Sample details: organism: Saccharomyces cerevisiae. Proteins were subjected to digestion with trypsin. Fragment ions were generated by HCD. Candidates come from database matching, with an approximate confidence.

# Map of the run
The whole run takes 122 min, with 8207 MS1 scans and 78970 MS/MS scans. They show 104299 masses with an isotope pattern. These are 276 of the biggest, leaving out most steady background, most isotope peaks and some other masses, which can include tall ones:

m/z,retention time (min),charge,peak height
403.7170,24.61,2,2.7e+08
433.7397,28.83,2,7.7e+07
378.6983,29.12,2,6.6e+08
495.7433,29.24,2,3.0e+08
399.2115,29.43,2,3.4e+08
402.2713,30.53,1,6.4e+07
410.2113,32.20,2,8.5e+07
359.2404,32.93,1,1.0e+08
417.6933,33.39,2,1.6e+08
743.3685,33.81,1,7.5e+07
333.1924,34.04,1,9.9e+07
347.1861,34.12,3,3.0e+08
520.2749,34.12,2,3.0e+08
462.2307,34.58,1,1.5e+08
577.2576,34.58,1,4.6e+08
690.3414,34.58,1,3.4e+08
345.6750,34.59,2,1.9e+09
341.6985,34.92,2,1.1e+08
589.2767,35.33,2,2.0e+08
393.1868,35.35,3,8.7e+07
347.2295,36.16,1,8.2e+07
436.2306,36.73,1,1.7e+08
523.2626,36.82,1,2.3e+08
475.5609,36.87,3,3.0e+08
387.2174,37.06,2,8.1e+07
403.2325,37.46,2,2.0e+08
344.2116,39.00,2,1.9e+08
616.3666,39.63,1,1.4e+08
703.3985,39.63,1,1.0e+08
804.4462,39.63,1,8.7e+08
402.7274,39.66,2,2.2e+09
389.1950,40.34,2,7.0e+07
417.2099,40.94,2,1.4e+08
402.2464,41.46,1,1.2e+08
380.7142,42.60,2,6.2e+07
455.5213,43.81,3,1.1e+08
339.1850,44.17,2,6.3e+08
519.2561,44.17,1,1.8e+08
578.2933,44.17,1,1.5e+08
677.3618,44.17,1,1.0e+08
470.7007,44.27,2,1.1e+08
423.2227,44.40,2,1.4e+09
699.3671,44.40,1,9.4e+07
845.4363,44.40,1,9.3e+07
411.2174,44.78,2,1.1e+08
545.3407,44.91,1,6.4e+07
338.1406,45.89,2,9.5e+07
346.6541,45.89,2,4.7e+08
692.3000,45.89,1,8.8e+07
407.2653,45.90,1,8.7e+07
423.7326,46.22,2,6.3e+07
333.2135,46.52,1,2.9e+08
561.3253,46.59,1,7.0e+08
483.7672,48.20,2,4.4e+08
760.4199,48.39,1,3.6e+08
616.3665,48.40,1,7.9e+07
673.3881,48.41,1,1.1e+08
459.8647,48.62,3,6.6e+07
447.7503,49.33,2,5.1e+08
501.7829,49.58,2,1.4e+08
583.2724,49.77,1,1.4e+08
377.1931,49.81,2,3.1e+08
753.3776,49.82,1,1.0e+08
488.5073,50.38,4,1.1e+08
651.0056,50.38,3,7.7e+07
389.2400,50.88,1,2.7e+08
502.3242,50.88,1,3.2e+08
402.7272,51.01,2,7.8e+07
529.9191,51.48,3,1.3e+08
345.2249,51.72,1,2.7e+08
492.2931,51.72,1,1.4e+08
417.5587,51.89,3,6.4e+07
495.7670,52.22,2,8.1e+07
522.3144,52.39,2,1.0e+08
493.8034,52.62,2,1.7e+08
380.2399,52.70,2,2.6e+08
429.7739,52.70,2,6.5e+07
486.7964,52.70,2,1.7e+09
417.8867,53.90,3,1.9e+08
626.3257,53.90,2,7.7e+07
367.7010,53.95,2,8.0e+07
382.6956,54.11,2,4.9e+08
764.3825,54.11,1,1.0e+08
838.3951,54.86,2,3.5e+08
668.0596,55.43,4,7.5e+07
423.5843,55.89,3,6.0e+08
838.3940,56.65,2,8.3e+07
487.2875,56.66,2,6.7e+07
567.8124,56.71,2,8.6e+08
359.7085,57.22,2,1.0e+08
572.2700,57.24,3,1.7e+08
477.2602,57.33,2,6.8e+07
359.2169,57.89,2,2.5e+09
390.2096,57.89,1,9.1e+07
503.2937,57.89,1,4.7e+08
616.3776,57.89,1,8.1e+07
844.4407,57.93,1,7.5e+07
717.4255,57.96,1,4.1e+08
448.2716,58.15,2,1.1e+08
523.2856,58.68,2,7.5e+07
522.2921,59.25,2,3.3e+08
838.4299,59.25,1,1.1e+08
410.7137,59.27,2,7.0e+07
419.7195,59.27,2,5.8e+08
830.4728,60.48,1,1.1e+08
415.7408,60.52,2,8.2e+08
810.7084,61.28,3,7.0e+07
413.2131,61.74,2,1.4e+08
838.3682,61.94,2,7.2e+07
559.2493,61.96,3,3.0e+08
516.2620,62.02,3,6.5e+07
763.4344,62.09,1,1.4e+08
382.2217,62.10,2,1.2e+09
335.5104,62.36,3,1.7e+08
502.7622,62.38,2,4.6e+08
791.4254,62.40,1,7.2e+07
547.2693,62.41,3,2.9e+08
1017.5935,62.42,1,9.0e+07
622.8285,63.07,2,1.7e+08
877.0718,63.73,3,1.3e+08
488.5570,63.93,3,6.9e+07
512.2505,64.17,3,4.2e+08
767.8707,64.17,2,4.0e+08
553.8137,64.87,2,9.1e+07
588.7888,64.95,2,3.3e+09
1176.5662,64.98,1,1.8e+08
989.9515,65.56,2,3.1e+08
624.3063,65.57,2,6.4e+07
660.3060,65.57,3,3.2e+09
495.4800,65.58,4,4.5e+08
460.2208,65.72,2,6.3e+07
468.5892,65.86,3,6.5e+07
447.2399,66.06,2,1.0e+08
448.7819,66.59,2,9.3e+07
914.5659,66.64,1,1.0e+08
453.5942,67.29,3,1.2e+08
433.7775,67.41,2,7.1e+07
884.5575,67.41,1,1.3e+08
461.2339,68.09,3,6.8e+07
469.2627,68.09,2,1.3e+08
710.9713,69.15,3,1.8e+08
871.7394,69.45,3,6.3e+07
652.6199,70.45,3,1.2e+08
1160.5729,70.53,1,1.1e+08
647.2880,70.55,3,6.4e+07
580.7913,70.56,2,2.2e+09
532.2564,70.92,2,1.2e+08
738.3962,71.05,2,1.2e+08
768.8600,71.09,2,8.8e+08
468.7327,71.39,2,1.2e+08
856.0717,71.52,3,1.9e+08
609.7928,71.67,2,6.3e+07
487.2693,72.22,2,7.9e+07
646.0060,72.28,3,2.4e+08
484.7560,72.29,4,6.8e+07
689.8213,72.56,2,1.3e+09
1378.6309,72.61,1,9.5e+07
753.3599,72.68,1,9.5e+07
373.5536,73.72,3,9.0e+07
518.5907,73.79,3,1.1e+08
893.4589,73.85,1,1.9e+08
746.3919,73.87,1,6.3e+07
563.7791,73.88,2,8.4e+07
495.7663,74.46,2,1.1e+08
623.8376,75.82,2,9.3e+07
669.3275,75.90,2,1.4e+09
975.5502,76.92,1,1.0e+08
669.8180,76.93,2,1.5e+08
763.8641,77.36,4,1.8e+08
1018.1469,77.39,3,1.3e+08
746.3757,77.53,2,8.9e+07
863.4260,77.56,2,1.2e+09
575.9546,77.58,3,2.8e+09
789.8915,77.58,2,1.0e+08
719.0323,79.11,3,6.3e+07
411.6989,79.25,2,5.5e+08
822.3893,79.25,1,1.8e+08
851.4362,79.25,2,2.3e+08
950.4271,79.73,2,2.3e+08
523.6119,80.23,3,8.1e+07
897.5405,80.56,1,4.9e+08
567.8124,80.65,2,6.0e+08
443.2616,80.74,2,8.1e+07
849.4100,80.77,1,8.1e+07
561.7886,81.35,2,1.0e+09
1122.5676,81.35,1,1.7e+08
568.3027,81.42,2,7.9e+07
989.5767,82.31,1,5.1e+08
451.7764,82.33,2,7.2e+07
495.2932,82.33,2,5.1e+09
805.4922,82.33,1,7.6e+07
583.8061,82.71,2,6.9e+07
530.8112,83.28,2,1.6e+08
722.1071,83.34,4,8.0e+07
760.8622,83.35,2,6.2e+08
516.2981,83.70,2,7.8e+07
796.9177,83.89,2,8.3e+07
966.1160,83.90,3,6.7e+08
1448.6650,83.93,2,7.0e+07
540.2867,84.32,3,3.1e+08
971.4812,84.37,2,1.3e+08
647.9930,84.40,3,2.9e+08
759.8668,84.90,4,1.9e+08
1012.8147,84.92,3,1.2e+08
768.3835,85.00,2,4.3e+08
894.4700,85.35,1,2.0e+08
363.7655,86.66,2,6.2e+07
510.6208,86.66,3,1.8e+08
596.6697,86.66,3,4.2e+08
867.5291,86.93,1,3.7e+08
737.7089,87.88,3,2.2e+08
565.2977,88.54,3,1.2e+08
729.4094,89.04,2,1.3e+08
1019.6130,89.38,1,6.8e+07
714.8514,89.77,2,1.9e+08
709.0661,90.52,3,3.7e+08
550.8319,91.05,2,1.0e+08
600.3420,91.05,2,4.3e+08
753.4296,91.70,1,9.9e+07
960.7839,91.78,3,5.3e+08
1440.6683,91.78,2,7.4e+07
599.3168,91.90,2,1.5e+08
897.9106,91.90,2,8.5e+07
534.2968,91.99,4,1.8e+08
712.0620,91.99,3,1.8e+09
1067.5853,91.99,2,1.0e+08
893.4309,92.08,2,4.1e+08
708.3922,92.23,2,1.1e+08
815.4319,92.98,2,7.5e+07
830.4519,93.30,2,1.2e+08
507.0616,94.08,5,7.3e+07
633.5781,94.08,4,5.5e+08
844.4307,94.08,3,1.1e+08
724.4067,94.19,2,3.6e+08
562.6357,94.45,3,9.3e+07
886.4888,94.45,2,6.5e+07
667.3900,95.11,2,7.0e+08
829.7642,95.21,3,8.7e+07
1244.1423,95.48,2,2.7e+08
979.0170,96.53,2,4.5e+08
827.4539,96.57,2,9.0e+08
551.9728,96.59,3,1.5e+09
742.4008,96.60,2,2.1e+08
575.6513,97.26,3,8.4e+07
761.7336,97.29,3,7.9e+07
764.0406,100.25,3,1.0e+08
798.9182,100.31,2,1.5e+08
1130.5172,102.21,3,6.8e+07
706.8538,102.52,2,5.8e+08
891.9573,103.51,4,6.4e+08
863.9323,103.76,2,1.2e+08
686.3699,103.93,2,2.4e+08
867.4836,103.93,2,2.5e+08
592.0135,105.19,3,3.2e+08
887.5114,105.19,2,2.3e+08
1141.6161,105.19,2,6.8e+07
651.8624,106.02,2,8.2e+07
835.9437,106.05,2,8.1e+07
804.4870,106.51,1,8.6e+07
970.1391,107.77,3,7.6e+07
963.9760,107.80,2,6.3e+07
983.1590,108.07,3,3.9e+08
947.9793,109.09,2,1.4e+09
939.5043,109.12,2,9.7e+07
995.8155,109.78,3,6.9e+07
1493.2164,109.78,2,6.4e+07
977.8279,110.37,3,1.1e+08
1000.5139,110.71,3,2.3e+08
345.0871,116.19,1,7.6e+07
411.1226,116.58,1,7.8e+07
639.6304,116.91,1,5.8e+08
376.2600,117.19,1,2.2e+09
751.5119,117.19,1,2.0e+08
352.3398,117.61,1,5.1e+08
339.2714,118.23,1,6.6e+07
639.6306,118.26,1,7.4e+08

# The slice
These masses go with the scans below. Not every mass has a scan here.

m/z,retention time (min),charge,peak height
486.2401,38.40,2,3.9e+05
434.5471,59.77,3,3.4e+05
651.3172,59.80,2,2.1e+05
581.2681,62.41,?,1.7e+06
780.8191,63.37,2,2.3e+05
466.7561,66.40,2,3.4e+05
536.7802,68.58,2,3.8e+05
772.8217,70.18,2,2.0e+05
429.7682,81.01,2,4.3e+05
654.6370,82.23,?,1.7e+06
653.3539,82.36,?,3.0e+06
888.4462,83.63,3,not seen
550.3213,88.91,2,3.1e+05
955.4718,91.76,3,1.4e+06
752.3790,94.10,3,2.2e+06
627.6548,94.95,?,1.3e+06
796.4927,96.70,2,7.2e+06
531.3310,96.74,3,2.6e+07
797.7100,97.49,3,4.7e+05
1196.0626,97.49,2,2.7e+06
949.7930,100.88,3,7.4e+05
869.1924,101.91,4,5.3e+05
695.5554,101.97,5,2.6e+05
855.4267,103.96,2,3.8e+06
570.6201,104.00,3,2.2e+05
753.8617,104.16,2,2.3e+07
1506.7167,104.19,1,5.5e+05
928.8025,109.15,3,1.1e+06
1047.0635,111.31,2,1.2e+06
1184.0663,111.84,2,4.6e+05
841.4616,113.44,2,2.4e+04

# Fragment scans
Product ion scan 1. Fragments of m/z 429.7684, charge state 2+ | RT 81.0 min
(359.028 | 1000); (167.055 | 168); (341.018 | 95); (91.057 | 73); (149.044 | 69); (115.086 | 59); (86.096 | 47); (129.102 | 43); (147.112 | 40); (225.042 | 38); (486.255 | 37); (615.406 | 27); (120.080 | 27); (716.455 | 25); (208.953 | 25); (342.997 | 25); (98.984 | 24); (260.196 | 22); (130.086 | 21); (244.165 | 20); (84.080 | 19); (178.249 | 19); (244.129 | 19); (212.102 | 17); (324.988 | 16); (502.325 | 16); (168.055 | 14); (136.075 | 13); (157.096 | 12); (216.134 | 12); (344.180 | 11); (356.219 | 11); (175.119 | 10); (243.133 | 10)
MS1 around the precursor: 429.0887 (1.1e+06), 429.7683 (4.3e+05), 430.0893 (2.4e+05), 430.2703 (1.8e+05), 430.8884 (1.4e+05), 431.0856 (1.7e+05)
Peak identities:
ion	m/z
imm. L/I	86.096
y1-H2O	129.102
y1	147.112
y5	615.406
y2	260.196
y1-NH3	130.086
imm. K-NH3	84.080
b2	244.129
y4	502.325
a2	216.134
ID: KDLLEIK [35%]; or KDIELLK [10%]; or KDLELLK [10%]; or KDLEILK [10%]

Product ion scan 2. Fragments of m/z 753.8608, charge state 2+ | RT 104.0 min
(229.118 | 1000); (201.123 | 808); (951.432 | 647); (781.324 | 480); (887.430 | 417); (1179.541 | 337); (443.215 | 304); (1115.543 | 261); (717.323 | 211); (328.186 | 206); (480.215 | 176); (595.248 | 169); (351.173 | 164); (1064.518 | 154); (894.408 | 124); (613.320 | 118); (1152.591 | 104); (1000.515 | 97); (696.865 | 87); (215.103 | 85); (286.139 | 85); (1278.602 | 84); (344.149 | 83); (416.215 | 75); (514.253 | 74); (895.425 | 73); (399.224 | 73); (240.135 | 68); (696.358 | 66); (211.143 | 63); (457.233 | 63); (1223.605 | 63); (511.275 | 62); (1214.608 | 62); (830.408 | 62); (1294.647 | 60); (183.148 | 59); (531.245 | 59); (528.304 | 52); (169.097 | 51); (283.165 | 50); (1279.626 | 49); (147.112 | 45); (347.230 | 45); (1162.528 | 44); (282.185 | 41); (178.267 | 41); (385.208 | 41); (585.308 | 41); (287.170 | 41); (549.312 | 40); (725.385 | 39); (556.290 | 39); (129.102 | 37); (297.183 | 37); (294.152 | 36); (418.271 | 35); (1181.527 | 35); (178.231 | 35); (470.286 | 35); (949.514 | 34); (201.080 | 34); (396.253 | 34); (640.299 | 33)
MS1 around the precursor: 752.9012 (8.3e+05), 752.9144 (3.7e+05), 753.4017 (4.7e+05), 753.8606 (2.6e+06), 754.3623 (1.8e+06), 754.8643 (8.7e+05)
Peak identities:
ion	m/z
b2	229.118
a2	201.123
y8	951.432
y6	781.324
y8-CH4SO	887.430
y10	1179.541
b4	443.215
y10-CH4SO	1115.543
y6-CH4SO	717.323
b3	328.186
y4	480.215
y5	595.248
y3	351.173
y9	1064.518
y7	894.408
b6	613.320
y9-CH4SO	1000.515
y12^2 iso1	696.865
int(VD)	215.103
int(DLG)	286.139
y11	1278.602
y4-CH4SO	416.215
int(DLGI)	399.224
y12^2	696.358
y11-CH4SO	1214.608
y7-CH4SO	830.408
y5-CH4SO	531.245
a5	528.304
y1	147.112
y10-NH3	1162.528
int(VDLG)	385.208
b5	556.290
y1-H2O	129.102
y2	294.152
ID: DLVDLGIWDEGM[Oxidation]K [98%]

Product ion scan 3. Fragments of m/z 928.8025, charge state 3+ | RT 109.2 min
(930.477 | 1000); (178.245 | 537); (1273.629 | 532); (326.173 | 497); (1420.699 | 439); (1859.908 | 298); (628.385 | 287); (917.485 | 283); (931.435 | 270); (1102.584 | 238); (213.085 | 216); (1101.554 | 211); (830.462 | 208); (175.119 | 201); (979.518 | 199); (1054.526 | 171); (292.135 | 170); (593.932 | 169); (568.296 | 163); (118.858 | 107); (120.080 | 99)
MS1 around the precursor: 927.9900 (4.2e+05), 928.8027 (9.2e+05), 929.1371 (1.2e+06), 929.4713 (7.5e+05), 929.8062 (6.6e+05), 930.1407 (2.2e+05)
Peak identities:
ion	m/z
y12	1273.629
int(PDI)	326.173
y13	1420.699
y5	628.385
y8	917.485
y20^2	1102.584
y1	175.119
y18^2	979.518
imm. F	120.080
ID: ASAGYMVFVPDILFGDAISSDKPIDR [90%]

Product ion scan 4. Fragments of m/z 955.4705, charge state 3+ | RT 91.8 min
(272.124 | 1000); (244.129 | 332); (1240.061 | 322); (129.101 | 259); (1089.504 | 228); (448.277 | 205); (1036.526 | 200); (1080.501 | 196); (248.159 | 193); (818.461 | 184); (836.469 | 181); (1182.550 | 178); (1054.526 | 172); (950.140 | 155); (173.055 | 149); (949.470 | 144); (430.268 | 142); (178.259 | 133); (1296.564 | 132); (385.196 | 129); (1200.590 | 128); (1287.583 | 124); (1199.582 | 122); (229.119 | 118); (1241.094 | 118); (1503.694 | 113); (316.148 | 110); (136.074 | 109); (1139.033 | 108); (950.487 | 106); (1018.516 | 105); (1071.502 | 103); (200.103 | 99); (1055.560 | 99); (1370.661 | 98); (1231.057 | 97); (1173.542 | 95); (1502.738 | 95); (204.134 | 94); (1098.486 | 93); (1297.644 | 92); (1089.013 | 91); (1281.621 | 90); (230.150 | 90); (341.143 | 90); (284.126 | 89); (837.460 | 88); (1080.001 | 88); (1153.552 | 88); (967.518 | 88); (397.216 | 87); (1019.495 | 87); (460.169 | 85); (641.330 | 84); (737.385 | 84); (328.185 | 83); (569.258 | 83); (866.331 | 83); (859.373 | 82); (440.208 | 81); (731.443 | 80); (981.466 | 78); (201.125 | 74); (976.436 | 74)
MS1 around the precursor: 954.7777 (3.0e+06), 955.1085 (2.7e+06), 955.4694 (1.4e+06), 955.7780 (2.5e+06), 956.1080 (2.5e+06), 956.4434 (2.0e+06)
Peak identities:
ion	m/z
y1-H2O	129.101
precursor-H2O^3	949.470
y3-NH3	316.148
b2	200.103
y2	204.134
y11	1281.621
b11-NH3	1153.552
y11^2	641.330
y6	737.385
ID: QAIETANKADQLANDTENSLKEFEGK [60%]

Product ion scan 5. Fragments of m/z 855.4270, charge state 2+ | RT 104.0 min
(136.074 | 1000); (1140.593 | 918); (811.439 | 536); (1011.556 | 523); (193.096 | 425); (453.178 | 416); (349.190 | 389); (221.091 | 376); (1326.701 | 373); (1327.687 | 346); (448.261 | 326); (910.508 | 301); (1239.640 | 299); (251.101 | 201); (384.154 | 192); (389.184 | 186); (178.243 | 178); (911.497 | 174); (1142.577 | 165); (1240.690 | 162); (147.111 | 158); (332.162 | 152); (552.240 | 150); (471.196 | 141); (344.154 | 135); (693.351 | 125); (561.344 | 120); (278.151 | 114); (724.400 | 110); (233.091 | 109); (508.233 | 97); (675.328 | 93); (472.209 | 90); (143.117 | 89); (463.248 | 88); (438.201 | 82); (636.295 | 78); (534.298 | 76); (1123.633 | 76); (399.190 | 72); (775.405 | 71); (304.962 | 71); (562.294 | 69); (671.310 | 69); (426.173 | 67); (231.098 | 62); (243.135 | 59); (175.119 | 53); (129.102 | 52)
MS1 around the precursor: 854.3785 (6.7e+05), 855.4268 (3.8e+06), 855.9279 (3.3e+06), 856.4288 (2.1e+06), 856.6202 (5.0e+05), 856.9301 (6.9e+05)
Peak identities:
ion	m/z
imm. Y	136.074
y10	1140.593
y7	811.439
y9	1011.556
a2	193.096
b4-H2O	453.178
y3	349.190
b2	221.091
y12	1326.701
y4	448.261
y8	910.508
int(YS)	251.101
b3	384.154
y1	147.111
y3-NH3	332.162
b5-H2O	552.240
b4	471.196
y5	561.344
y2	278.151
y6	724.400
int(YS-H2O)	233.091
y10-NH3^2	562.294
int(ET)	231.098
y1-H2O	129.102
ID: GYYSVETVSYLVAMK [99%]

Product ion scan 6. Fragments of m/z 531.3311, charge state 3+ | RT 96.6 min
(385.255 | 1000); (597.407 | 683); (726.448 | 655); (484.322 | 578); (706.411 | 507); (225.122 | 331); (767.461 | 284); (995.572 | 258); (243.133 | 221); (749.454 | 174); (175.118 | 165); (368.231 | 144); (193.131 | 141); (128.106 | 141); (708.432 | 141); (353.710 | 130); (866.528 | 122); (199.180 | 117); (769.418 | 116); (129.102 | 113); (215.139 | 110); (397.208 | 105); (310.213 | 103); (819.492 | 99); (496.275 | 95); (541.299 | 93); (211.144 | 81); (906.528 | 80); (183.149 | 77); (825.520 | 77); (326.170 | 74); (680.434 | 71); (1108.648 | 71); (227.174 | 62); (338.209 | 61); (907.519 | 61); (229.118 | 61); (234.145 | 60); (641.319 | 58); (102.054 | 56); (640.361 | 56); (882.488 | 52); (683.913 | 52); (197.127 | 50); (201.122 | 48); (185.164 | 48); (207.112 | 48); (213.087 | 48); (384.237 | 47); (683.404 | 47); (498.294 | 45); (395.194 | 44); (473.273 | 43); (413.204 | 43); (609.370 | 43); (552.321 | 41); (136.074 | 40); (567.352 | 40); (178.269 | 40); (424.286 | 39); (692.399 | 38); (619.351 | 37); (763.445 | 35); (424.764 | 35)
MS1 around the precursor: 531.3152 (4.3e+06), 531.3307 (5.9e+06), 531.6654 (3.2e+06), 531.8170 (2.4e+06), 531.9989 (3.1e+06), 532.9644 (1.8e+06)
Peak identities:
ion	m/z
y3	385.255
y5	597.407
y6	726.448
y4	484.322
int(EL-H2O)	225.122
b7	767.461
b9	995.572
int(EL)	243.133
b7-H2O	749.454
y1	175.118
y3-NH3	368.231
y3^2	193.131
y6-H2O	708.432
b8	866.528
a2	199.180
int(EL-CO)	215.139
int(LVP)	310.213
int(PL)	211.144
int(PL-CO)	183.149
y7	825.520
int(PDL)	326.170
b6	680.434
b10	1108.648
b2	227.174
int(DL)	229.118
imm. E	102.054
int(VP)	197.127
int(LS)	201.122
int(PD)	213.087
b7^2	384.237
y12^2	683.404
b9^2	498.294
int(PDLS)	413.204
b5	567.352
y11^2	619.351
b8-H2O^2	424.764
ID: LLKPDLSVELVPLR [99%]

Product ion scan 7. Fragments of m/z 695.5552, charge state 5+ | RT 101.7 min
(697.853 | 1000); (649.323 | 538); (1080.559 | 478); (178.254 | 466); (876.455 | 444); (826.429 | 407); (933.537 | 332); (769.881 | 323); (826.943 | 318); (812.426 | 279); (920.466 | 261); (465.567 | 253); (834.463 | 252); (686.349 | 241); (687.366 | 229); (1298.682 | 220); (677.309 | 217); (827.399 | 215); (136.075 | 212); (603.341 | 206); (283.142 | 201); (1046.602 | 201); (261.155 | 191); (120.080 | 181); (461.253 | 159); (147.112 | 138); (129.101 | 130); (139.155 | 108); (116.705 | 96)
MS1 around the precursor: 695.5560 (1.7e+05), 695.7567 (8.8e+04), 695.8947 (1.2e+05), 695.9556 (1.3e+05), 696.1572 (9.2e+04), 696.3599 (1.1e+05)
Peak identities:
ion	m/z
y13^2	697.853
y12^2	649.323
b18-NH3^2	1080.559
b13^2	826.429
b12^2	769.881
y13^3	465.567
imm. Y	136.075
b5	603.341
b2	261.155
imm. F	120.080
y1	147.112
y1-H2O	129.101
ID: FLKDVDWDKLDYLVIDTPPGTSDEHISINK [60%]

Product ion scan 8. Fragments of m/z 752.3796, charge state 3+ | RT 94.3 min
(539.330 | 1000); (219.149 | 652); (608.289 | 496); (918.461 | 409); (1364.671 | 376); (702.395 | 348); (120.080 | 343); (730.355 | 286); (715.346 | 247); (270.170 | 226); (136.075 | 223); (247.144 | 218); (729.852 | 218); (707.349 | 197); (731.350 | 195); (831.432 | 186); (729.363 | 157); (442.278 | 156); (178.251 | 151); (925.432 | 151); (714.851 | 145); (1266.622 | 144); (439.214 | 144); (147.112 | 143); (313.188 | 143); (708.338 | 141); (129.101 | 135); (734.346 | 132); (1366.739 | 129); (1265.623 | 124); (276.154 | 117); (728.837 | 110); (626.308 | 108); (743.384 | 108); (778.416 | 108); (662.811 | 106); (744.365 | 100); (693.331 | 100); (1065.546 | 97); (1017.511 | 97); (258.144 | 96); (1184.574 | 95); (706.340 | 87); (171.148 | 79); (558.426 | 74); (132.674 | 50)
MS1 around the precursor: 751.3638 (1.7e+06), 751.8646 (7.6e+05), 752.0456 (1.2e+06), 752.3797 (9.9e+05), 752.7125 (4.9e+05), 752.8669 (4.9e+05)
Peak identities: none made
ID: unidentified

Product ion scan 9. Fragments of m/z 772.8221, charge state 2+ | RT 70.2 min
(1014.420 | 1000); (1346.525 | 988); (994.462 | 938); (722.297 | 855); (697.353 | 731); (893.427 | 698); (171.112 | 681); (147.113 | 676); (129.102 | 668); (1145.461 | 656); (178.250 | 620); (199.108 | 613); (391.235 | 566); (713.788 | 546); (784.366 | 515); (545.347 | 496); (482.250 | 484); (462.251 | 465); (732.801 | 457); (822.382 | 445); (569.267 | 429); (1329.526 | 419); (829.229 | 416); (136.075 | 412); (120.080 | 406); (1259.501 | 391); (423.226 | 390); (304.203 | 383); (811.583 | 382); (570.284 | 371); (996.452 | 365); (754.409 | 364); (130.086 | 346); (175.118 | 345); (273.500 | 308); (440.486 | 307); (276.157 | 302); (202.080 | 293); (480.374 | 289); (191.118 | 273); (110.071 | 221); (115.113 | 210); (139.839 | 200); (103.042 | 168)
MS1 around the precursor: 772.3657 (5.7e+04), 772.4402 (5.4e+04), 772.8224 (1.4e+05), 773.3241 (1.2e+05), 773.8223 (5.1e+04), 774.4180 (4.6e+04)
Peak identities:
ion	m/z
y9	1014.420
y12	1346.525
y13^2	722.297
a2	171.112
y1	147.113
y1-H2O	129.102
y10	1145.461
b2	199.108
y13-NH3^2	713.788
y7	784.366
imm. F	120.080
y11	1259.501
y1-NH3	130.086
int(SN)	202.080
ID: TPSNMDDNTSGFMK [99%]

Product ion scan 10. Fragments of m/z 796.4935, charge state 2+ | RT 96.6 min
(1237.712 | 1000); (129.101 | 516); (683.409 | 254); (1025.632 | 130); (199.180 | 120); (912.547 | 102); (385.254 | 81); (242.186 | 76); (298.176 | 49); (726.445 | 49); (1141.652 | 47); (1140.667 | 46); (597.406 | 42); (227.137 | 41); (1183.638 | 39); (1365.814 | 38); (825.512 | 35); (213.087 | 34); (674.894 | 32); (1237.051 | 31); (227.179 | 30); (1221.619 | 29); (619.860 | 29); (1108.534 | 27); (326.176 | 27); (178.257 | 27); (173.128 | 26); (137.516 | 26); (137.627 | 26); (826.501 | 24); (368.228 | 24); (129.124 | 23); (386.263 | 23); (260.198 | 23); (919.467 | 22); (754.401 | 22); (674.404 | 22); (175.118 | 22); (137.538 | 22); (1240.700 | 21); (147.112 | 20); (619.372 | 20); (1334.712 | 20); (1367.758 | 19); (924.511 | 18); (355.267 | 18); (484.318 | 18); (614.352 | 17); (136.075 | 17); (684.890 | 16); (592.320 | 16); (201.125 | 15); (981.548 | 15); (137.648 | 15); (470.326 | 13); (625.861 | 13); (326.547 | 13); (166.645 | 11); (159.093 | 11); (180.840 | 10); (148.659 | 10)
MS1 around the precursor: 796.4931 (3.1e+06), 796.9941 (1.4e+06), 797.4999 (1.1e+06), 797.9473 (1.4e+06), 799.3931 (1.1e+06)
The same neutral mass as scan 6, at another charge and at about the same time. The peaks in common include scan 6's b2, y1, y3, y4, y5, y6, y7 and y12^2.
Peak identities:
ion	m/z
y11	1237.712
y12^2	683.409
y9	1025.632
a2	199.180
y8	912.547
y3	385.254
int(LK)	242.186
y6	726.445
y10	1140.667
y5	597.406
y12	1365.814
y7	825.512
int(PD)	213.087
y12-NH3^2	674.894
b2	227.179
y3-NH3	368.228
y12-H2O^2	674.404
y1	175.118
y11^2	619.372
b3	355.267
y4	484.318
ID: LLKPDLSVELVPLR [99%]

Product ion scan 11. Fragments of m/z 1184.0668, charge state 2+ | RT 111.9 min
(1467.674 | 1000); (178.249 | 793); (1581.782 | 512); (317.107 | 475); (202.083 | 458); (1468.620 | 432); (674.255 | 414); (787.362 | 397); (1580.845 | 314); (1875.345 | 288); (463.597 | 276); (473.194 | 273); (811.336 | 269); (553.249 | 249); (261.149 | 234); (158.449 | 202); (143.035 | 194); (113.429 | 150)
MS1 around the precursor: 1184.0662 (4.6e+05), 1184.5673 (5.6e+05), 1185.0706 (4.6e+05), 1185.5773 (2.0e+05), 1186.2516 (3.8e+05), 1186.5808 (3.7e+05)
Peak identities:
ion	m/z
y12	1467.674
b3	317.107
b2	202.083
b6	674.255
b7	787.362
y6	811.336
y4	553.249
y2	261.149
ID: NSDLEDIISSIQQLEEEYNK [90%]

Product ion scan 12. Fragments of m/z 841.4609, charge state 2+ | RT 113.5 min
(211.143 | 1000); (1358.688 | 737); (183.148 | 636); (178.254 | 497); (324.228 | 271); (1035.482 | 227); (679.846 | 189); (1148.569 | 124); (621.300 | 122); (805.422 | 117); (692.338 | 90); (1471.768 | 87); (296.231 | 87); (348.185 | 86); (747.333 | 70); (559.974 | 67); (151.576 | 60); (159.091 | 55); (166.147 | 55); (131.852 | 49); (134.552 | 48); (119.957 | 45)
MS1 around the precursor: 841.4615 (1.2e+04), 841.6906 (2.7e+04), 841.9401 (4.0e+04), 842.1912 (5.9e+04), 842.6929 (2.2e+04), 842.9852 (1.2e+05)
Peak identities:
ion	m/z
b2	211.143
y12	1358.688
a2	183.148
b3	324.228
y9	1035.482
y12^2	679.846
y10	1148.569
y5	621.300
y7	805.422
y6	692.338
y13	1471.768
a3	296.231
y3	348.185
imm. W	159.091
ID: PILPLIDDLASWNSK [99%]

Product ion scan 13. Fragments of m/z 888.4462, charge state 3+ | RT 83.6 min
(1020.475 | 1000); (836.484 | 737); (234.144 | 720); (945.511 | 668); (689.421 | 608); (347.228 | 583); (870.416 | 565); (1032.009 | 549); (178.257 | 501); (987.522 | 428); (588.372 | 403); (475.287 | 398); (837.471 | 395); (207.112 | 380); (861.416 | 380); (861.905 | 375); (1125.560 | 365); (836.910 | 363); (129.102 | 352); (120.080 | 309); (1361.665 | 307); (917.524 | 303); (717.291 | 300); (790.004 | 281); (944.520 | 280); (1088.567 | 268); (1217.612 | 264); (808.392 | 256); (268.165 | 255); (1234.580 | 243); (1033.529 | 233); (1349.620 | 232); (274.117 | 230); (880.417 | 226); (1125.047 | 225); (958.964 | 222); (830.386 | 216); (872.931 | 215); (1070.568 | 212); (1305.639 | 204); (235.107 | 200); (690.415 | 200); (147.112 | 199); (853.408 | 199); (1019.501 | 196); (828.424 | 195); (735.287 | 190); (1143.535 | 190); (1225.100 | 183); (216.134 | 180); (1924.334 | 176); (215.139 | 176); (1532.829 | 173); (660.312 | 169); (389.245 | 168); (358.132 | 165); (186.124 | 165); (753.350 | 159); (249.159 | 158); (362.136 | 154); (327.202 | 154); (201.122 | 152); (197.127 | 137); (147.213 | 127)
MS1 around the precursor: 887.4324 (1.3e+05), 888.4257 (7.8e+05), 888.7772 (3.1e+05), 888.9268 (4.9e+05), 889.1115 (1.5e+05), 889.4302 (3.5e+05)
Peak identities:
ion	m/z
y18^2	1032.009
y14^2	836.910
y1-H2O	129.102
imm. F	120.080
y8	917.524
b11	1088.567
b3-H2O	268.165
y20^2	1125.047
b18^2	958.964
b11-H2O	1070.568
y1	147.112
y22^2	1225.100
b2	215.139
y3	389.245
b2-H2O	197.127
ID: ITAESVFTAAPYNHEN[+0.9840]GIAC[+71.0371]INKK [65%]; or ITAESVFTAAPYN[+0.9840]HENGIAC[+71.0371]INKK [20%]

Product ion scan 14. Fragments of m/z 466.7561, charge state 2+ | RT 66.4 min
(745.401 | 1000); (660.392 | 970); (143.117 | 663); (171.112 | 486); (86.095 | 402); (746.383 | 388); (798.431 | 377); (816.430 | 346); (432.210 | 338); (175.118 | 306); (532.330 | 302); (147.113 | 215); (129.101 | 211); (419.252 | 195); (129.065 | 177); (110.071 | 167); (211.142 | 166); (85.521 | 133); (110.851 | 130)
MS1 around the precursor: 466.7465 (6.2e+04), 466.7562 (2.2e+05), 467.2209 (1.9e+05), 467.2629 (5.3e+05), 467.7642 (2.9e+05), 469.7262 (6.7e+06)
Peak identities: none made
ID: unassigned

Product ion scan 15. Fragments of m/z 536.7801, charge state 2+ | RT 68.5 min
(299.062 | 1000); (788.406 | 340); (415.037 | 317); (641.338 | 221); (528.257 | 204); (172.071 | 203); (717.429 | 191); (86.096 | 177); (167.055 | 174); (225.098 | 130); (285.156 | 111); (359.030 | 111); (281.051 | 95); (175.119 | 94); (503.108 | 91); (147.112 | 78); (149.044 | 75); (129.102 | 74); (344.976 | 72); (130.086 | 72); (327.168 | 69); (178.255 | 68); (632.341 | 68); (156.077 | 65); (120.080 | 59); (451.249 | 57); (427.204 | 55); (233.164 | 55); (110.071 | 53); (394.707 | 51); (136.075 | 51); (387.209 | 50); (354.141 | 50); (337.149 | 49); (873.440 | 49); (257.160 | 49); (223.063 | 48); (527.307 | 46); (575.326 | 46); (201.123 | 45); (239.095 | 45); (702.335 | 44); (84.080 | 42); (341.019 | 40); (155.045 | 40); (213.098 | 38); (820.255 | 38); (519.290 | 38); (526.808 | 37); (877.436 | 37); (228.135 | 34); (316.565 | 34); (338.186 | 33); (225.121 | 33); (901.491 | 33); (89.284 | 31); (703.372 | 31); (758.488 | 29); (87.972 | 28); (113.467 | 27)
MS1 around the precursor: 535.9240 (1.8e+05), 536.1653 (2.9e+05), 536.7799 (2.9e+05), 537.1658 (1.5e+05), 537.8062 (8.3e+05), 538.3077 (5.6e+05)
Peak identities:
ion	m/z
y6	788.406
y5	641.338
y4	528.257
b2	172.071
imm. L/I	86.096
b3	285.156
y1	175.119
imm. F	120.080
y7^2	451.249
y3	427.204
imm. H	110.071
y6^2	394.707
int(THD)	354.141
a3	257.160
b2-NH3	155.045
y7	901.491
ID: GNIFLTHDR [99%]

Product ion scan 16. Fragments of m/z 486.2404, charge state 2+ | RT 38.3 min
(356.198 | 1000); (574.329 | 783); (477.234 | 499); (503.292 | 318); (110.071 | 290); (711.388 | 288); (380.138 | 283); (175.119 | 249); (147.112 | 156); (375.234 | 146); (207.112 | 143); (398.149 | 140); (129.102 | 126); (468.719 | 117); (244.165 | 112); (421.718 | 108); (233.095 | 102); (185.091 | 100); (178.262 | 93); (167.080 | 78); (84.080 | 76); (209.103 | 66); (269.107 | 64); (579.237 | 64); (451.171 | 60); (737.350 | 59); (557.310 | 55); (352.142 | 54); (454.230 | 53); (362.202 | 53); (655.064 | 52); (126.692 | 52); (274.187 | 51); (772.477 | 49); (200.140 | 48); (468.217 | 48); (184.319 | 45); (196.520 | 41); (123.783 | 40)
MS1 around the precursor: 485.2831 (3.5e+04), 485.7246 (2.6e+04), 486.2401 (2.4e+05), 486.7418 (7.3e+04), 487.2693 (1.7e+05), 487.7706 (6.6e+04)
Peak identities:
ion	m/z
y6^2	356.198
y5	574.329
precursor-H2O^2	477.234
y4	503.292
imm. H	110.071
y6	711.388
b3-H2O	380.138
y1	175.119
y3	375.234
b3	398.149
y7^2	421.718
a2	233.095
int(HA)	209.103
int(MH)	269.107
b5-H2O	579.237
b4-H2O	451.171
y2	274.187
ID: EMHAQTVR [99%]

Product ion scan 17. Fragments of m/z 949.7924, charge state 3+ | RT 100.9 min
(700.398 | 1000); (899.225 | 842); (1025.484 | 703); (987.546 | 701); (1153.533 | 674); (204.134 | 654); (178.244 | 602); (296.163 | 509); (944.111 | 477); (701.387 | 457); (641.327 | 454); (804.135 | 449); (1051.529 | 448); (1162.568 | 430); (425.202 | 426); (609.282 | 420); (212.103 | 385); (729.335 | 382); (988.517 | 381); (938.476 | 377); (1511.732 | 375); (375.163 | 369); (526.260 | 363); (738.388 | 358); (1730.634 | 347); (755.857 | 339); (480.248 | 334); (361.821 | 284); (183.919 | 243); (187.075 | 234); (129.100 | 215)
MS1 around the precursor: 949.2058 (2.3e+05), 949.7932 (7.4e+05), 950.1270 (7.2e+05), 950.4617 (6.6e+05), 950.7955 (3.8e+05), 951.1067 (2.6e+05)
Peak identities:
ion	m/z
b10	1025.484
b11	1153.533
y2	204.134
b3	296.163
precursor-NH3^3	944.111
y11^2	641.327
y9	1051.529
y10-H2O	1162.568
b4	425.202
y5	609.282
b5	526.260
y13^2	755.857
y4	480.248
y1-H2O	129.100
ID: [Gln->pyro-Glu]-QAIETANKADQLANDTENSLKEFEGK [90%]

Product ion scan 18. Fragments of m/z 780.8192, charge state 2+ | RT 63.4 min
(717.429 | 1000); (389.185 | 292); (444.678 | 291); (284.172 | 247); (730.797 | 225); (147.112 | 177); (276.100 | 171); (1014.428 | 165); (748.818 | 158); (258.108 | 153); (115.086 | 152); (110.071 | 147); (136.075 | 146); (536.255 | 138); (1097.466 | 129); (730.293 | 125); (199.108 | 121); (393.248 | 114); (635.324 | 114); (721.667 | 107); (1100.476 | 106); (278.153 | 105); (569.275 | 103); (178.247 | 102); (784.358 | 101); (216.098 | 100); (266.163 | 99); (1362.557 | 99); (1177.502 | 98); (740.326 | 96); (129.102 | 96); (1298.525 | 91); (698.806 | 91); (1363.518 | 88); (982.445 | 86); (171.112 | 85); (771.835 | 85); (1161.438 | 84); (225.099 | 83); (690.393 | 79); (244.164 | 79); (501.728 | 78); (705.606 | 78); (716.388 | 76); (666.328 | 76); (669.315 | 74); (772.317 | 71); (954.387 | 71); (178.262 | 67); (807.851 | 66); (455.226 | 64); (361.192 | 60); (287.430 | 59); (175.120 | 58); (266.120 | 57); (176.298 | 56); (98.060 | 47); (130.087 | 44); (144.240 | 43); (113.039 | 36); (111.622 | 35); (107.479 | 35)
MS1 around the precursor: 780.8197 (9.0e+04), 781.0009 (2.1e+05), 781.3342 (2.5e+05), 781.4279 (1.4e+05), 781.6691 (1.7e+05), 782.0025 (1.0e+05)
Against scan 9, the neutral mass is about 15.99 Da heavier. Recurring here: scan 9's b2, y1, y7 and y9. Shifted by that mass, divided by the ion's charge: scan 9's y10 to 1161.438, y13^2 to 730.293.
Peak identities:
ion	m/z
y1	147.112
y9	1014.428
precursor-CH4SO^2	748.818
y13^2	730.293
b2	199.108
y2	278.153
y5	569.275
y7	784.358
y1-H2O	129.102
y12-CH4SO	1298.525
a2	171.112
y10	1161.438
y1-NH3	130.087
ID: TPSNM[Oxidation]DDNTSGFMK [99%]

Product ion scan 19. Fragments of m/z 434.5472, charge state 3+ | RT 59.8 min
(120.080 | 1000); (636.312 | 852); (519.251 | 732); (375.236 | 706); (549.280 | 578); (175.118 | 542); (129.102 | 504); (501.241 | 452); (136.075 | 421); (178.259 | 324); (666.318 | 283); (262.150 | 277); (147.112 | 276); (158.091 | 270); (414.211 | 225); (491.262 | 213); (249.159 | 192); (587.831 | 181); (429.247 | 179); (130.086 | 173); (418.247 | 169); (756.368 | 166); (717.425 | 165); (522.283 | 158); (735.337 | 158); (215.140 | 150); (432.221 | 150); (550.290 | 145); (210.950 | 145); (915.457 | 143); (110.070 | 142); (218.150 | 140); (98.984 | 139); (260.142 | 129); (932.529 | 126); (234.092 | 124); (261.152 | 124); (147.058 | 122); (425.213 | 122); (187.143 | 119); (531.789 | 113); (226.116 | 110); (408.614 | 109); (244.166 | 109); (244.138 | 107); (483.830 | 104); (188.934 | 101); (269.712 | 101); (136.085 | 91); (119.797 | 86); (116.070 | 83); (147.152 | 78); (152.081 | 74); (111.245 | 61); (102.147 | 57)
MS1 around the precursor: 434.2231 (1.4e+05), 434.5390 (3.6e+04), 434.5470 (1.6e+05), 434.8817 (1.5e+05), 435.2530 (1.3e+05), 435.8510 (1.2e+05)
Peak identities:
ion	m/z
imm. F	120.080
y5	636.312
b5	519.251
y3	375.236
y4	549.280
y1	175.118
b5-H2O	501.241
b6	666.318
y2	262.150
y1-NH3	158.091
b4-H2O	414.211
b7-H2O	735.337
b4	432.221
b2	244.138
ID: RSTSSFSC[+71.0371]LSR [90%]

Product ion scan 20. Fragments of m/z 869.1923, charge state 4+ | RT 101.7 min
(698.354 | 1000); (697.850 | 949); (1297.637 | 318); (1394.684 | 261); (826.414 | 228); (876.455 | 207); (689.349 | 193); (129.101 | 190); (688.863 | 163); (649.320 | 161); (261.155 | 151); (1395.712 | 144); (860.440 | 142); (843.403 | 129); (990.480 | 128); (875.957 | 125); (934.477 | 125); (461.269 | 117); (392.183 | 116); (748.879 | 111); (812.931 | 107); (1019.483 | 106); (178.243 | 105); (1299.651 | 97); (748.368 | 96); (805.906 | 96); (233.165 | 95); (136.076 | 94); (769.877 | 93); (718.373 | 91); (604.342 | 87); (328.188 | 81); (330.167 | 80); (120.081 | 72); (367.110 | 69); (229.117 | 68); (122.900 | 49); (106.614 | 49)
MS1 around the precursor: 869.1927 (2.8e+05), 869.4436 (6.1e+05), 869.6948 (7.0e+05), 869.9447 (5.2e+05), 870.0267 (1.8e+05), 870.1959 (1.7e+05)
Peak identities:
ion	m/z
y13^2 iso1	698.354
y13^2	697.850
y12	1297.637
y13	1394.684
b13^2	826.414
b14^2 iso1	876.455
y1-H2O	129.101
y12^2	649.320
b2	261.155
b14^2	875.957
y4	461.269
b8	1019.483
y14^2	748.368
a2	233.165
imm. Y	136.076
b12^2	769.877
b6	718.373
imm. F	120.081
int(LD)	229.117
ID: FLKDVDWDKLDYLVIDTPPGTSDEHISINK [90%]

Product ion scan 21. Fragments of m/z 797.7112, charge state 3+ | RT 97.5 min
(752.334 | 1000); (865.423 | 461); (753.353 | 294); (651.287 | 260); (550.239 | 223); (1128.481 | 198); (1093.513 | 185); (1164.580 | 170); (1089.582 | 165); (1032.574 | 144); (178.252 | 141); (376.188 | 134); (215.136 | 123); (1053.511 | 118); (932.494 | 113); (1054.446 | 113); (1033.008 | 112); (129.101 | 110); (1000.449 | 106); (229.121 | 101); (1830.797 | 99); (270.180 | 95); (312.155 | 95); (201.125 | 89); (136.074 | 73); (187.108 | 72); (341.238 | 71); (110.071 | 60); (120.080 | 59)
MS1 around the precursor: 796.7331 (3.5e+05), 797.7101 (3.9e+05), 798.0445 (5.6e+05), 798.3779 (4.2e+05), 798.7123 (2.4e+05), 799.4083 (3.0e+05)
Peak identities:
ion	m/z
y7	752.334
y8	865.423
y6	651.287
y5	550.239
b10	1128.481
y10	1093.513
y11	1164.580
y4	376.188
int(IT)	215.136
b9-NH3	1054.446
b2	229.121
b3-H2O	312.155
a2	201.125
imm. Y	136.074
ID: VETYYQESAGVADLITTC[+71.0371]SGGR [90%]

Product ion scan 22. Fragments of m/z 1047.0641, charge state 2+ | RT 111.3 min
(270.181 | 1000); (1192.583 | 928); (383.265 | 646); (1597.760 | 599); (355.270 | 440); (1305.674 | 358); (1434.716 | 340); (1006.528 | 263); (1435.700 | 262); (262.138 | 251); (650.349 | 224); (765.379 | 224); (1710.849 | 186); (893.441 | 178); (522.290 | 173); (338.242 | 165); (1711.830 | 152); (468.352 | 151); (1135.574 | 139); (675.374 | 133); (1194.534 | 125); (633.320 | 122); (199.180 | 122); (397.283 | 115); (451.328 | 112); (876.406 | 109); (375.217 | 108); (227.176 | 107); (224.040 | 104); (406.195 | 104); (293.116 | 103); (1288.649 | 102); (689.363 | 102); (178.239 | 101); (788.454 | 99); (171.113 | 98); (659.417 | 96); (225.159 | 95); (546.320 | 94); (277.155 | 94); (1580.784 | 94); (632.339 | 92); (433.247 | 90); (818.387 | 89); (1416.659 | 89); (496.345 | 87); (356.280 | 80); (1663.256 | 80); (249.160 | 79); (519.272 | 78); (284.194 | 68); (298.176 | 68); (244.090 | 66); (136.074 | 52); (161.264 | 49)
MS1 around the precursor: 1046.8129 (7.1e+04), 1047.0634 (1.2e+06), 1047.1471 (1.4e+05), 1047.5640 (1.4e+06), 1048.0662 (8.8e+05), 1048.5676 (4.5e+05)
Peak identities:
ion	m/z
b3	270.181
y10	1192.583
b4	383.265
y13	1597.760
a4	355.270
y11	1305.674
y12	1434.716
y8	1006.528
y2	262.138
y5	650.349
y6	765.379
y14	1710.849
y7	893.441
y4	522.290
a5	468.352
y9	1135.574
y5-NH3	633.320
int(LI-CO)	199.180
y7-NH3	876.406
y3	375.217
int(LI)	227.176
int(IYE)	406.195
int(YE)	293.116
y11-NH3	1288.649
b7	788.454
b2	171.113
b6	659.417
int(IY)	277.155
y5-H2O	632.339
b5	496.345
int(IY-CO)	249.160
int(QD)	244.090
imm. Y	136.074
ID: LGVLIYELGELQDQFIDK [99%]

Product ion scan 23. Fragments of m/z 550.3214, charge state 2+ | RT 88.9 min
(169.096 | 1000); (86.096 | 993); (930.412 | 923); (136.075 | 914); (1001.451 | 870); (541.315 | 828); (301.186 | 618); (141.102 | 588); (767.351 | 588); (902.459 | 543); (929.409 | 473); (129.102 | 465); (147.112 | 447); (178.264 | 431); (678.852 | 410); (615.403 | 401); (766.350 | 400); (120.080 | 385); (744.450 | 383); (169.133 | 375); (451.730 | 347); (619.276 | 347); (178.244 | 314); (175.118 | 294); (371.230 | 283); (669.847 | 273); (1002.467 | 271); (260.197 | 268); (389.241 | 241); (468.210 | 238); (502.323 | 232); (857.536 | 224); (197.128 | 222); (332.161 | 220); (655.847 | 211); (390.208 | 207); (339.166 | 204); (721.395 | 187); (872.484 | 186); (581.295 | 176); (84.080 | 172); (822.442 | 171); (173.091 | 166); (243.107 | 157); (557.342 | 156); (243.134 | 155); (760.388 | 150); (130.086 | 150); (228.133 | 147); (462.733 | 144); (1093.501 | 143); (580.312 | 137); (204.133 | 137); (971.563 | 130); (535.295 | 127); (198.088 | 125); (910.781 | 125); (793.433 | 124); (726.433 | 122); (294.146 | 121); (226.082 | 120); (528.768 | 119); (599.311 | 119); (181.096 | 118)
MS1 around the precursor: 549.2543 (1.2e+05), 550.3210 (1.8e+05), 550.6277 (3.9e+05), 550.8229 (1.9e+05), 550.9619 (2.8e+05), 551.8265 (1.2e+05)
Peak identities:
ion	m/z
imm. L/I	86.096
precursor-H2O^2	541.315
y1-H2O	129.102
y1	147.112
y5	615.403
y6	744.450
y3-H2O	371.230
y2	260.197
y3	389.241
b4-NH3	468.210
y4	502.323
y7	857.536
b3-NH3	339.166
b5-NH3	581.295
imm. K-NH3	84.080
b7-H2O	822.442
b2	243.107
y1-NH3	130.086
b5-H2O	580.312
y8	971.563
y6-H2O	726.433
b2-NH3	226.082
ID: QNLELIELK [99%]

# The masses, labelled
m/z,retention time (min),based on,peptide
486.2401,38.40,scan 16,EMHAQTVR
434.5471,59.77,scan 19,RSTSSFSC[+71.0371]LSR
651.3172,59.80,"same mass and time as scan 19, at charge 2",RSTSSFSC[+71.0371]LSR
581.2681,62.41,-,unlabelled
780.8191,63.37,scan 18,TPSNM[Oxidation]DDNTSGFMK
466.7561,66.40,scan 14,unlabelled
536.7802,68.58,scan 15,GNIFLTHDR
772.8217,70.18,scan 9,TPSNMDDNTSGFMK
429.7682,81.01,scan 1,KDLLEIK (only a guess)
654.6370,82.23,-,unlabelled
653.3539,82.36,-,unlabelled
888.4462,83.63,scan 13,ITAESVFTAAPYNHEN[+0.9840]GIAC[+71.0371]INKK (site uncertain)
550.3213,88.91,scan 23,QNLELIELK
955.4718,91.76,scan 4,QAIETANKADQLANDTENSLKEFEGK (uncertain)
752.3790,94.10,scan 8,unlabelled
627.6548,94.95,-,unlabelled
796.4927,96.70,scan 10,LLKPDLSVELVPLR
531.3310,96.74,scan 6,LLKPDLSVELVPLR
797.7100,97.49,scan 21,VETYYQESAGVADLITTC[+71.0371]SGGR
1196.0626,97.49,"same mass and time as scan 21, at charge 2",VETYYQESAGVADLITTC[+71.0371]SGGR
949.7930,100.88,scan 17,[Gln->pyro-Glu]-QAIETANKADQLANDTENSLKEFEGK
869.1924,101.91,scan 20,FLKDVDWDKLDYLVIDTPPGTSDEHISINK
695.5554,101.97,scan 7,FLKDVDWDKLDYLVIDTPPGTSDEHISINK (uncertain)
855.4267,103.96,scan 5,GYYSVETVSYLVAMK
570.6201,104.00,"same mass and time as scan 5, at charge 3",GYYSVETVSYLVAMK
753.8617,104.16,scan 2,DLVDLGIWDEGM[Oxidation]K
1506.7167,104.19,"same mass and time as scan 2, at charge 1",DLVDLGIWDEGM[Oxidation]K
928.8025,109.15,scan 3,ASAGYMVFVPDILFGDAISSDKPIDR
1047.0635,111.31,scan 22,LGVLIYELGELQDQFIDK
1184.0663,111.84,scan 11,NSDLEDIISSIQQLEEEYNK
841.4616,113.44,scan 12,PILPLIDDLASWNSK